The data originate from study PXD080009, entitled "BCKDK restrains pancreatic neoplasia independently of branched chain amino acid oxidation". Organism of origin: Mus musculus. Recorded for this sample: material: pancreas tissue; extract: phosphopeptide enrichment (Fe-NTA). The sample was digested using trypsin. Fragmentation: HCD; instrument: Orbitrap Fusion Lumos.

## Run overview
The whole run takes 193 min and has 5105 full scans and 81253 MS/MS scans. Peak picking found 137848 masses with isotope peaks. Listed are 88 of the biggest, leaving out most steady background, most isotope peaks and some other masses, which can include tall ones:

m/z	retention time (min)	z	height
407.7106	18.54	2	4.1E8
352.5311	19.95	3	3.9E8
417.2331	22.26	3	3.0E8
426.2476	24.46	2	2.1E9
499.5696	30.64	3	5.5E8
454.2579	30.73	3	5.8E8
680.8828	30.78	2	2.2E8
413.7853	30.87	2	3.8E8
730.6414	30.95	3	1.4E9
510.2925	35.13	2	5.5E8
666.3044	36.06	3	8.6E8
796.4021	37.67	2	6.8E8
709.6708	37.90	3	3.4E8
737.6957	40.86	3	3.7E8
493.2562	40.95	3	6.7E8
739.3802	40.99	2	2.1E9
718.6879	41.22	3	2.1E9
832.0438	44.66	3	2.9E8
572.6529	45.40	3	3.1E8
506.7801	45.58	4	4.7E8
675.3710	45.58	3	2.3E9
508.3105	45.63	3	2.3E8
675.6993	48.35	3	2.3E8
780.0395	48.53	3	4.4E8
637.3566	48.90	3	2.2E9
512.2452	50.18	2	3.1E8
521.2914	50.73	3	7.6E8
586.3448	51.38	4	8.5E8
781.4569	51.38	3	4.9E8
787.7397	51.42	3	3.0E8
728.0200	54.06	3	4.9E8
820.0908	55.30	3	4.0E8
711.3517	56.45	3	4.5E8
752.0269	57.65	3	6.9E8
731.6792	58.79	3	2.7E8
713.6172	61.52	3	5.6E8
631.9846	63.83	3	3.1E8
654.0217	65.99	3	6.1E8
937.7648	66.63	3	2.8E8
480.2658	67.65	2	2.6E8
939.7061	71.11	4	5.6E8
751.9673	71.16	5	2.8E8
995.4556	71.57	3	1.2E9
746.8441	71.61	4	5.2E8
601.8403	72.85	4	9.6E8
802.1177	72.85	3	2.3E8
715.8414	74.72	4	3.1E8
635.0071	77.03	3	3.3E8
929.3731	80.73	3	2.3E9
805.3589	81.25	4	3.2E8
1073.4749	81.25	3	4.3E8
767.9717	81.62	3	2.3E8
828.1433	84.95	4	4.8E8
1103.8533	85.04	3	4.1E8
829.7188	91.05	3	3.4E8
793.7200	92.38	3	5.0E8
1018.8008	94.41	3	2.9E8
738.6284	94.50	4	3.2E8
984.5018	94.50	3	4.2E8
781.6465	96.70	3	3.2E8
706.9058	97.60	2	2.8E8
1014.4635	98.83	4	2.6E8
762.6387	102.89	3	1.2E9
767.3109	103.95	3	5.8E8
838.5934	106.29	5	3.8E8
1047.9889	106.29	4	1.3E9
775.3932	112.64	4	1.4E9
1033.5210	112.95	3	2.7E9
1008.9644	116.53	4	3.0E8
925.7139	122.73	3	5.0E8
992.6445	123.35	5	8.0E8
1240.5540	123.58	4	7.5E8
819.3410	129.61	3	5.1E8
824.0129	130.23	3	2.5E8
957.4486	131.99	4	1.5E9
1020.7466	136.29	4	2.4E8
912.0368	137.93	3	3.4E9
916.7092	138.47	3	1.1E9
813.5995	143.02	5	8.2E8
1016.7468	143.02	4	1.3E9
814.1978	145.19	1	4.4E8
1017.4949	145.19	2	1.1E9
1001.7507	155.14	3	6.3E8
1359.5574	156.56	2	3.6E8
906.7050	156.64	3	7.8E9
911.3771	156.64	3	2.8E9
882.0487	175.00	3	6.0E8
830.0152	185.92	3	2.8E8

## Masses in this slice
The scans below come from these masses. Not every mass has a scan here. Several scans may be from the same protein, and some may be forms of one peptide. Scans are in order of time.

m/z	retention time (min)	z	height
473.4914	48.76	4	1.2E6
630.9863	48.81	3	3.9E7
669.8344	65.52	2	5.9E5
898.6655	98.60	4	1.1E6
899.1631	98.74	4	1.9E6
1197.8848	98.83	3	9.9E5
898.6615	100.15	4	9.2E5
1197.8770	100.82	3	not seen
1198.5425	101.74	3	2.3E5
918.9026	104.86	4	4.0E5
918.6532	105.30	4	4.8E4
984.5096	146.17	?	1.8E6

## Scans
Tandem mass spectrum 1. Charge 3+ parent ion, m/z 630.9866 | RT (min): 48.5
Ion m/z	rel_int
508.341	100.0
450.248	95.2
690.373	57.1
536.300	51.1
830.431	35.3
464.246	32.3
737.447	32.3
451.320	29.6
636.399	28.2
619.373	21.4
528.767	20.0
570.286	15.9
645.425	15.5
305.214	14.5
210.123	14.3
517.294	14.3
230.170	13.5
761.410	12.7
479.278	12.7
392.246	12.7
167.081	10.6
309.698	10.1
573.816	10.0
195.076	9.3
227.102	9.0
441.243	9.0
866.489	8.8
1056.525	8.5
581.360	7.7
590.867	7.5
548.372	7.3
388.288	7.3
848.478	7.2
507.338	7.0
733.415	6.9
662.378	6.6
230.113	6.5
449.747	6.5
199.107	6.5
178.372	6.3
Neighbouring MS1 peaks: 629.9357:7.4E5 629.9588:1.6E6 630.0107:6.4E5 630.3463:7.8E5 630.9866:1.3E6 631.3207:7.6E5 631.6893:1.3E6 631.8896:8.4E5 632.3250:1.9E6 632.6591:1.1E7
Suggested sequence: [TMTpro]-SSGPGAS[Phospho]PETQGK[TMTpro]
Est. probability: 99%
Protein: Hematopoietic progenitor cell antigen CD34 (Cd34, Q64314)
Peak labels:
508.341 y2
690.373 b5
536.300 b3
830.431 b7-H3PO4
737.447 y4
451.320 y1
636.399 y3
619.373 y3-NH3
305.214 cleaved tag
761.410 b6
479.278 b2
392.246 b1
227.102 int. PE
866.489 y5
1056.525 b9-H3PO4
848.478 y5-H2O
733.415 a6
662.378 a5
230.113 int. TQ
199.107 int. PE-CO

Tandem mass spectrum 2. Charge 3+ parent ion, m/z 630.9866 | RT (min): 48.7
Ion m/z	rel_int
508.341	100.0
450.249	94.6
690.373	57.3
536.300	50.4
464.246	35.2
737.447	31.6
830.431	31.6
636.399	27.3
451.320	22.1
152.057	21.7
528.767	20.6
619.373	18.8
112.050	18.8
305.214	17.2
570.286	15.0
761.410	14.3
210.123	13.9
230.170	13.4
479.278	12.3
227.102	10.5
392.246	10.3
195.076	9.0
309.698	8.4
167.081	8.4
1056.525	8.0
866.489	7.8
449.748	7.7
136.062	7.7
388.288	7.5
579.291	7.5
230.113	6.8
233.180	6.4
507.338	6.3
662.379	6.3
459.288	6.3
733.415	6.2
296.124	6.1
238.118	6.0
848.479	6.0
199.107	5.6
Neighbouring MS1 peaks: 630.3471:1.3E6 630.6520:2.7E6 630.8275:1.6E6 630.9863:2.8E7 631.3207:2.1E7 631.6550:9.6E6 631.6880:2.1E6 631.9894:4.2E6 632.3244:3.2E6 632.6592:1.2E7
Same precursor as scan 1 and at about the same time. Shared peaks include that scan's b3, b5, b6, y1, y2, y3, y4 and y5.
Suggested sequence: [TMTpro]-SSGPGAS[Phospho]PETQGK[TMTpro]
Est. probability: 99%
Protein: Hematopoietic progenitor cell antigen CD34 (Cd34, Q64314)
Peak labels:
508.341 y2
690.373 b5
536.300 b3
737.447 y4
830.431 b7-H3PO4
636.399 y3
451.320 y1
619.373 y3-NH3
305.214 cleaved tag
761.410 b6
479.278 b2
227.102 int. PE
392.246 b1
1056.525 b9-H3PO4
866.489 y5
230.113 int. TQ
662.379 a5
733.415 a6
848.479 y5-H2O
199.107 int. PE-CO

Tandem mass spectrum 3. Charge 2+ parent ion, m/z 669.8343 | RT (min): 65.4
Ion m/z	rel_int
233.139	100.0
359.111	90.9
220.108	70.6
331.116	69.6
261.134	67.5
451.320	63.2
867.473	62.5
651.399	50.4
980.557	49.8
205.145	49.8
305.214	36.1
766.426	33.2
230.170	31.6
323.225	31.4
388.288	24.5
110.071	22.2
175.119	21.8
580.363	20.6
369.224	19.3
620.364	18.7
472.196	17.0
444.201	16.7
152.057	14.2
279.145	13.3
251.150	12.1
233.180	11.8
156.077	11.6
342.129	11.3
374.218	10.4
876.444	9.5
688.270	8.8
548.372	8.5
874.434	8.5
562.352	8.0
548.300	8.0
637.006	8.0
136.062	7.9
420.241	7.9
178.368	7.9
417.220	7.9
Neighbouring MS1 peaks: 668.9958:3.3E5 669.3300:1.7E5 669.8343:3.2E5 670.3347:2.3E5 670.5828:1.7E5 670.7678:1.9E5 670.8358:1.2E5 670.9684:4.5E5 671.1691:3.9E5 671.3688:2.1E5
Suggested sequence: [Acetyl]-VHLT[Phospho]DAEK[TMTpro]
Est. probability: 99%
Protein: Beta-globin (Hbb-bs, A8DUK4) (or a close relative)
Peak labels:
261.134 b2-H2O
451.320 y1
651.399 y3
305.214 cleaved tag
766.426 y4
110.071 imm H
580.363 y2
279.145 b2
251.150 a2
374.218 b3-H2O
688.270 b5
562.352 y2-H2O

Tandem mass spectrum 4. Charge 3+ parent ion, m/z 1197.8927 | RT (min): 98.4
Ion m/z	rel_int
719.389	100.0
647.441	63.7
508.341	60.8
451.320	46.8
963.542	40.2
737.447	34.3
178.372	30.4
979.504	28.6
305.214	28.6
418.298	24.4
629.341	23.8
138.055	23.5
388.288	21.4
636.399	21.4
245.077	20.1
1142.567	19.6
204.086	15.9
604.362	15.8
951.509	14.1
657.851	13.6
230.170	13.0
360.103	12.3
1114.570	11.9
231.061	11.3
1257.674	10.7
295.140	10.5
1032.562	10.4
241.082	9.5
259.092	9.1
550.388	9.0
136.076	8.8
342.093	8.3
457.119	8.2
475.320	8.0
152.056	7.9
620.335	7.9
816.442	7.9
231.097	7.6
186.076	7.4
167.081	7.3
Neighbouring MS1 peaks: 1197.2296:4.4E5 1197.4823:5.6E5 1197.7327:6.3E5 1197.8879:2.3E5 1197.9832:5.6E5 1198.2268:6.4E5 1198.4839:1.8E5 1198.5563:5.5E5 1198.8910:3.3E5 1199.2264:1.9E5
Relative to scan 1, this peptide measures about 1700.72 Da heavier. Shared peaks include scan 1's y1, y2, y3 and y4.
Suggested sequence: [TMTpro]-LGEDPYYTENGGGQGYSSGPGAS[Phospho]PETQGK[TMTpro]
Est. probability: 90%
Protein: Hematopoietic progenitor cell antigen CD34 (Cd34, Q64314)
Peak labels:
719.389 b4
508.341 y2
451.320 y1
963.542 y6
737.447 y4
979.504 b6
305.214 cleaved tag
418.298 b1
629.341 y10-H3PO4++
636.399 y3
245.077 int. ED
1142.567 b7
604.362 b3
951.509 a6
657.851 y11-H3PO4++
1114.570 a7
1257.674 y10-H3PO4
1032.562 y7-H3PO4
136.076 imm Y
475.320 b2
816.442 b5
231.097 int. TE

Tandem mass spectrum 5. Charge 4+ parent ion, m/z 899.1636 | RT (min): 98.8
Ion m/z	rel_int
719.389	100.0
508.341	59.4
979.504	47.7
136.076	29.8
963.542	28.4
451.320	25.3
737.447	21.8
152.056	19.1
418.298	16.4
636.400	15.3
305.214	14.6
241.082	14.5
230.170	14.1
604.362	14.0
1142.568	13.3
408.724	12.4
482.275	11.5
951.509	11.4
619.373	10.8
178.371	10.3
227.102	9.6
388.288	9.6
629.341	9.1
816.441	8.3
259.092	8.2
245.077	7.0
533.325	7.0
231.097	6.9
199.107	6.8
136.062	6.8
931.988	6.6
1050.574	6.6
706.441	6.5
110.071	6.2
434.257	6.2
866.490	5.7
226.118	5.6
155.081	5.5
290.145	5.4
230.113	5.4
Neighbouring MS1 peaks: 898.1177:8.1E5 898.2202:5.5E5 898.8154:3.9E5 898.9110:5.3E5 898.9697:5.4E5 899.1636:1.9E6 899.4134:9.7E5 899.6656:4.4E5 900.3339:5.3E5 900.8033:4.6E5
Suggested sequence: [TMTpro]-LGEDPYYTENGGGQGYSSGPGAS[Phospho]PETQGK[TMTpro] at M+2
Est. probability: 25%
Not ruled out: [TMTpro]-LGEDPYYTEN[Deamidated]GGGQGY[Phospho]SSGPGASPETQGK[TMTpro] at M+1 (20%); [TMTpro]-LGEDPYYTENGGGQGYS[Phospho]SGPGASPETQGK[TMTpro] at M+2 (20%); [TMTpro]-LGEDPYYTENGGGQGYSS[Phospho]GPGASPETQGK[TMTpro] at M+2 (15%)
Protein: Hematopoietic progenitor cell antigen CD34 (Cd34, Q64314), if the peptide is right
Peak labels for the leading candidate:
719.389 b4
508.341 y2
979.504 b6
136.076 imm Y
963.542 y6
451.320 y1
737.447 y4
418.298 b1
636.400 y3
305.214 cleaved tag
604.362 b3
1142.568 b7
482.275 y6++
951.509 a6
619.373 y3-NH3
227.102 int. PE
629.341 y10-H3PO4++
816.441 b5
245.077 int. ED
231.097 int. TE
199.107 int. PE-CO
866.490 y5
226.118 int. PGA
155.081 int. GP
230.113 int. TQ

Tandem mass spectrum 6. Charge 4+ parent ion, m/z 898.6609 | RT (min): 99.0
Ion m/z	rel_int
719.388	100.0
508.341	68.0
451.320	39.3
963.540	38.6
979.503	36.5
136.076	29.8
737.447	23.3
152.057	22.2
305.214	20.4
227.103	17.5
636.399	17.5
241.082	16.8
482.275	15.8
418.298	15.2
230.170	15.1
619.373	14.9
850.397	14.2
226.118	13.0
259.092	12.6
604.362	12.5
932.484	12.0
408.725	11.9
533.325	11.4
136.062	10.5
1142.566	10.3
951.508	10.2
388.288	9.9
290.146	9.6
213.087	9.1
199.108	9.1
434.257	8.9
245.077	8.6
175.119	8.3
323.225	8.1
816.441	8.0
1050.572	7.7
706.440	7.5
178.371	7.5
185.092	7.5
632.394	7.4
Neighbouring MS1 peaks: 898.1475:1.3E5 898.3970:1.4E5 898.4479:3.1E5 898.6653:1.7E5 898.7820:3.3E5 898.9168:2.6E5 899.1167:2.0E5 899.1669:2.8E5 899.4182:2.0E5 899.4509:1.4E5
Suggested sequence: [TMTpro]-LGEDPYYTENGGGQGYS[Phospho]SGPGASPETQGK[TMTpro]
Est. probability: 30%
Not ruled out: [TMTpro]-LGEDPYYTENGGGQGYSS[Phospho]GPGASPETQGK[TMTpro] (25%); [TMTpro]-LGEDPYYT[Phospho]ENGGGQGYSSGPGASPETQGK[TMTpro] (25%); [TMTpro]-LGEDPYYTENGGGQGYSSGPGAS[Phospho]PETQGK[TMTpro] (5%)
Protein: Hematopoietic progenitor cell antigen CD34 (Cd34, Q64314)
Peak labels for the leading candidate:
719.388 b4
508.341 y2
451.320 y1
963.540 y6
979.503 b6
136.076 imm Y
737.447 y4
305.214 cleaved tag
227.103 int. PE
636.399 y3
482.275 y6++
418.298 b1
619.373 y3-NH3
226.118 int. PGA
604.362 b3
1142.566 b7
951.508 a6
213.087 int. DP
199.108 int. PE-CO
245.077 int. ED
816.441 b5
1050.572 y7
185.092 int. SP

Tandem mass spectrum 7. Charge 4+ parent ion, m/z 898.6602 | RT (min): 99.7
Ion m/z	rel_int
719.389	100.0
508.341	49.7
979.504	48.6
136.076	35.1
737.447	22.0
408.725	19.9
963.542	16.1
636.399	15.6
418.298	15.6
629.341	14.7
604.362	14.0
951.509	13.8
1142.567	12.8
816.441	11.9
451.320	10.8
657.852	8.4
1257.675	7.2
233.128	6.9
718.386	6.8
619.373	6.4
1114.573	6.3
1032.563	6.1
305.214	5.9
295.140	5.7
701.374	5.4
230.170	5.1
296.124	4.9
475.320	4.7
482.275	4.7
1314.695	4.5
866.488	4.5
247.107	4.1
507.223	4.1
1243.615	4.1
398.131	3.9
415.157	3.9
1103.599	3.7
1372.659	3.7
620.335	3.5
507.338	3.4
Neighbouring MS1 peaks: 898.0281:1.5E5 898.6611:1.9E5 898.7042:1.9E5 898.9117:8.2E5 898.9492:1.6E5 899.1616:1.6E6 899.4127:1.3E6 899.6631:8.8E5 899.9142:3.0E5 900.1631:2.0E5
The same neutral mass as scan 4, at another charge. Recurring here: that scan's b5, b6, b7, y1, y2, y3, y4 and y6.
Suggested sequence: [TMTpro]-LGEDPYYTENGGGQGYSSGPGAS[Phospho]PETQGK[TMTpro]
Est. probability: 90%
Protein: Hematopoietic progenitor cell antigen CD34 (Cd34, Q64314)
Peak labels:
719.389 b4
508.341 y2
979.504 b6
136.076 imm Y
737.447 y4
963.542 y6
636.399 y3
418.298 b1
629.341 y10-H3PO4++
604.362 b3
951.509 a6
1142.567 b7
816.441 b5
451.320 y1
657.852 y11-H3PO4++
1257.675 y10-H3PO4
619.373 y3-NH3
1114.573 a7
1032.563 y7-H3PO4
305.214 cleaved tag
701.374 b4-H2O
475.320 b2
482.275 y6++
1314.695 y11-H3PO4
866.488 y5
1243.615 b8
1103.599 y8-H3PO4
1372.659 b9

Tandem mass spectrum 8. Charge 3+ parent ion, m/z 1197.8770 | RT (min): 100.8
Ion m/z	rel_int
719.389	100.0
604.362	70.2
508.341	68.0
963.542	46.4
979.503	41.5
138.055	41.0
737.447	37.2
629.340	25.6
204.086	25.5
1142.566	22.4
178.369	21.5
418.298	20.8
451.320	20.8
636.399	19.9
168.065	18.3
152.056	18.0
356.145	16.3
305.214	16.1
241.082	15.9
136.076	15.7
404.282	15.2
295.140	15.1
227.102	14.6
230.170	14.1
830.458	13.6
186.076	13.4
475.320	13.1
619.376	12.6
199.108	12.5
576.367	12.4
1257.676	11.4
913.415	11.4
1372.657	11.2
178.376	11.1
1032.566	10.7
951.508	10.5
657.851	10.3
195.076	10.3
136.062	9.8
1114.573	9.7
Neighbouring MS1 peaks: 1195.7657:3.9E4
The same neutral mass as scan 7, at another charge. Recurring here: that scan's b6, b7, b9, y1, y2, y3, y4 and y6.
Suggested sequence: [TMTpro]-LGEDPYYTENGGGQGYSSGPGAS[Phospho]PETQGK[TMTpro]
Est. probability: 90%
Protein: Hematopoietic progenitor cell antigen CD34 (Cd34, Q64314)
Peak labels:
719.389 b4
604.362 b3
508.341 y2
963.542 y6
979.503 b6
737.447 y4
629.340 y10-H3PO4++
1142.566 b7
418.298 b1
451.320 y1
636.399 y3
305.214 cleaved tag
136.076 imm Y
227.102 int. PE
475.320 b2
619.376 y3-NH3
199.108 int. PE-CO
576.367 a3
1257.676 y10-H3PO4
1372.657 b9
1032.566 y7-H3PO4
951.508 a6
657.851 y11-H3PO4++
1114.573 a7

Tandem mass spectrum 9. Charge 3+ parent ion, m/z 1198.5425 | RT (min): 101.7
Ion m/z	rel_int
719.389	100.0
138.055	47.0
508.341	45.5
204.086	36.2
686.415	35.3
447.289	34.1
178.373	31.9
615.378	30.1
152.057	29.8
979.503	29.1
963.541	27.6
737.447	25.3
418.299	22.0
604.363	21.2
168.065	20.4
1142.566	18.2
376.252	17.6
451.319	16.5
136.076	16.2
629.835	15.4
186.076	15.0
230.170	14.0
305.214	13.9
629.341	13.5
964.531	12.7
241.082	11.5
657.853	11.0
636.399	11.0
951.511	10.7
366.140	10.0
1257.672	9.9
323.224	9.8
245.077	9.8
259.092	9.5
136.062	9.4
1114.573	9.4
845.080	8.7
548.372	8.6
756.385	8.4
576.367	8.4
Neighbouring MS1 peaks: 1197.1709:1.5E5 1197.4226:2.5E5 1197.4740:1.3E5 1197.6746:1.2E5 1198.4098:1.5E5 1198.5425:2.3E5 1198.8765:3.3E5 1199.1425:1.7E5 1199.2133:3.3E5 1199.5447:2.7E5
Suggested sequence: [TMTpro]-LGEDPYYTENGGGQGYSSGPGAS[Phospho]PETQGK[TMTpro] at M+2
Est. probability: 85%
Protein: Hematopoietic progenitor cell antigen CD34 (Cd34, Q64314)
Peak labels:
719.389 b4
508.341 y2
979.503 b6
963.541 y6
737.447 y4
418.299 b1
604.363 b3
1142.566 b7
451.319 y1
136.076 imm Y
305.214 cleaved tag
629.341 y10-H3PO4++
657.853 y11-H3PO4++
636.399 y3
951.511 a6
1257.672 y10-H3PO4
245.077 int. ED
1114.573 a7
576.367 a3

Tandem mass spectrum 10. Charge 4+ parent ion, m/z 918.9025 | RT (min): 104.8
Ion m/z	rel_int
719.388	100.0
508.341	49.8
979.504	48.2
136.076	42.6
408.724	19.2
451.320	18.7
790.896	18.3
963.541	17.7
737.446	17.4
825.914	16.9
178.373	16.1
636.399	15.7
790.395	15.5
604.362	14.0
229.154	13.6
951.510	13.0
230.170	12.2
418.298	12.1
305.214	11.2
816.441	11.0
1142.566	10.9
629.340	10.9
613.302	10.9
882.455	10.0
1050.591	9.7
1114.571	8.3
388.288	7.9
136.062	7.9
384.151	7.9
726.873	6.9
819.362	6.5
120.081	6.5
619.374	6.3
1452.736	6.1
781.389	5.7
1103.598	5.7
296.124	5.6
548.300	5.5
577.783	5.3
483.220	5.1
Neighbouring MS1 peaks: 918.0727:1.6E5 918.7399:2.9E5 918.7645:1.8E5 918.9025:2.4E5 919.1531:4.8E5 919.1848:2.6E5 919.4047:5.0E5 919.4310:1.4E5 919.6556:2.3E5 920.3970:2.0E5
Suggested sequence: [TMTpro]-LGEDPYYT[Phospho]ENGGGQGYSSGPGAS[Phospho]PETQGK[TMTpro] at M+1
Est. probability: 35%
Not ruled out: [TMTpro]-LGEDPYYTENGGGQGYS[Phospho]SGPGAS[Phospho]PETQGK[TMTpro] at M+1 (15%); [TMTpro]-LGEDPYYTENGGGQGYSS[Phospho]GPGAS[Phospho]PETQGK[TMTpro] at M+1 (15%); [TMTpro]-LGEDPYYTEN[Deamidated]GGGQGY[Phospho]S[Phospho]SGPGASPETQGK[TMTpro] (10%)
Protein: Hematopoietic progenitor cell antigen CD34 (Cd34, Q64314), if the peptide is right
Peak labels for the leading candidate:
719.388 b4
508.341 y2
979.504 b6
136.076 imm Y
451.320 y1
963.541 y6
737.446 y4
636.399 y3
604.362 b3
951.510 a6
418.298 b1
305.214 cleaved tag
816.441 b5
1142.566 b7
629.340 y10-H3PO4++
1114.571 a7
619.374 y3-NH3
1103.598 y8-H3PO4

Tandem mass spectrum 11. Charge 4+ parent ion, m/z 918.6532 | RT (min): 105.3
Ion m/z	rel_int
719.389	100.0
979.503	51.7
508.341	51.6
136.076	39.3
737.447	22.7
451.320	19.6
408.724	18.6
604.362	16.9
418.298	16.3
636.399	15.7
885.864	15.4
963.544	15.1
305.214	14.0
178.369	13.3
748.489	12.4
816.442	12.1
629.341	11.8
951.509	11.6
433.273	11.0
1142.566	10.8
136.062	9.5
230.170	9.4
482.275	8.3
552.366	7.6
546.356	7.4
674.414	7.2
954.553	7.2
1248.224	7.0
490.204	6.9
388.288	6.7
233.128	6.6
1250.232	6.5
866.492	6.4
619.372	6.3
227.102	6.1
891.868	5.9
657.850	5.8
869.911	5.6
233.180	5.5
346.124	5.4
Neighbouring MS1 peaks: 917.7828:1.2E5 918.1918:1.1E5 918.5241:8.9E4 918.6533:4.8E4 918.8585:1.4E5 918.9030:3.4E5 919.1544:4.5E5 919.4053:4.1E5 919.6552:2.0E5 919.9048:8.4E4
Suggested sequence: [TMTpro]-LGEDPYYTENGGGQGYSS[Phospho]GPGAS[Phospho]PETQGK[TMTpro]
Est. probability: 30%
Not ruled out: [TMTpro]-LGEDPYYTENGGGQGYS[Phospho]SGPGAS[Phospho]PETQGK[TMTpro] (30%); [TMTpro]-LGEDPYYT[Phospho]ENGGGQGYSSGPGAS[Phospho]PETQGK[TMTpro] (25%); [TMTpro]-LGEDPYYTENGGGQGY[Phospho]SSGPGAS[Phospho]PETQGK[TMTpro] (15%)
Protein: Hematopoietic progenitor cell antigen CD34 (Cd34, Q64314)
Peak labels for the leading candidate:
719.389 b4
979.503 b6
508.341 y2
136.076 imm Y
737.447 y4
451.320 y1
604.362 b3
418.298 b1
636.399 y3
963.544 y6
305.214 cleaved tag
816.442 b5
629.341 y10-H3PO4++
951.509 a6
1142.566 b7
482.275 y6++
866.492 y5
619.372 y3-NH3
227.102 int. PE
657.850 y11-H3PO4++

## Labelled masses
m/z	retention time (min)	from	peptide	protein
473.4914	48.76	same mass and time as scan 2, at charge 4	[TMTpro]-SSGPGAS[Phospho]PETQGK[TMTpro]	Cd34
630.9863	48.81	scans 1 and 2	[TMTpro]-SSGPGAS[Phospho]PETQGK[TMTpro]	Cd34
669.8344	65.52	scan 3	[Acetyl]-VHLT[Phospho]DAEK[TMTpro]	Hbb-bs (or a close relative)
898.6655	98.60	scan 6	[TMTpro]-LGEDPYYTENGGGQGYS[Phospho]SGPGASPETQGK[TMTpro] (site uncertain)	Cd34
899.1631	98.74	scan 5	[TMTpro]-LGEDPYYTENGGGQGYSSGPGAS[Phospho]PETQGK[TMTpro] at M+2 (only a guess)	Cd34, if the peptide is right
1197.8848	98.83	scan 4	[TMTpro]-LGEDPYYTENGGGQGYSSGPGAS[Phospho]PETQGK[TMTpro]	Cd34
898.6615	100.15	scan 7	[TMTpro]-LGEDPYYTENGGGQGYSSGPGAS[Phospho]PETQGK[TMTpro]	Cd34
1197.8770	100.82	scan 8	[TMTpro]-LGEDPYYTENGGGQGYSSGPGAS[Phospho]PETQGK[TMTpro]	Cd34
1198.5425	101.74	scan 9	[TMTpro]-LGEDPYYTENGGGQGYSSGPGAS[Phospho]PETQGK[TMTpro] at M+2	Cd34
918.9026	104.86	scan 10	[TMTpro]-LGEDPYYT[Phospho]ENGGGQGYSSGPGAS[Phospho]PETQGK[TMTpro] at M+1 (only a guess)	Cd34, if the peptide is right
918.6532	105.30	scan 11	[TMTpro]-LGEDPYYTENGGGQGYSS[Phospho]GPGAS[Phospho]PETQGK[TMTpro] (site uncertain)	Cd34
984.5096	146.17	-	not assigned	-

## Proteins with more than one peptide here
- Scans 1, 2, 4, 6, 7, 8, 9 and 11: 2 peptides of Hematopoietic progenitor cell antigen CD34 (Cd34, Q64314). These scans cover residues 321-349 of its 382 residues. Scans 5 and 10 may belong here too.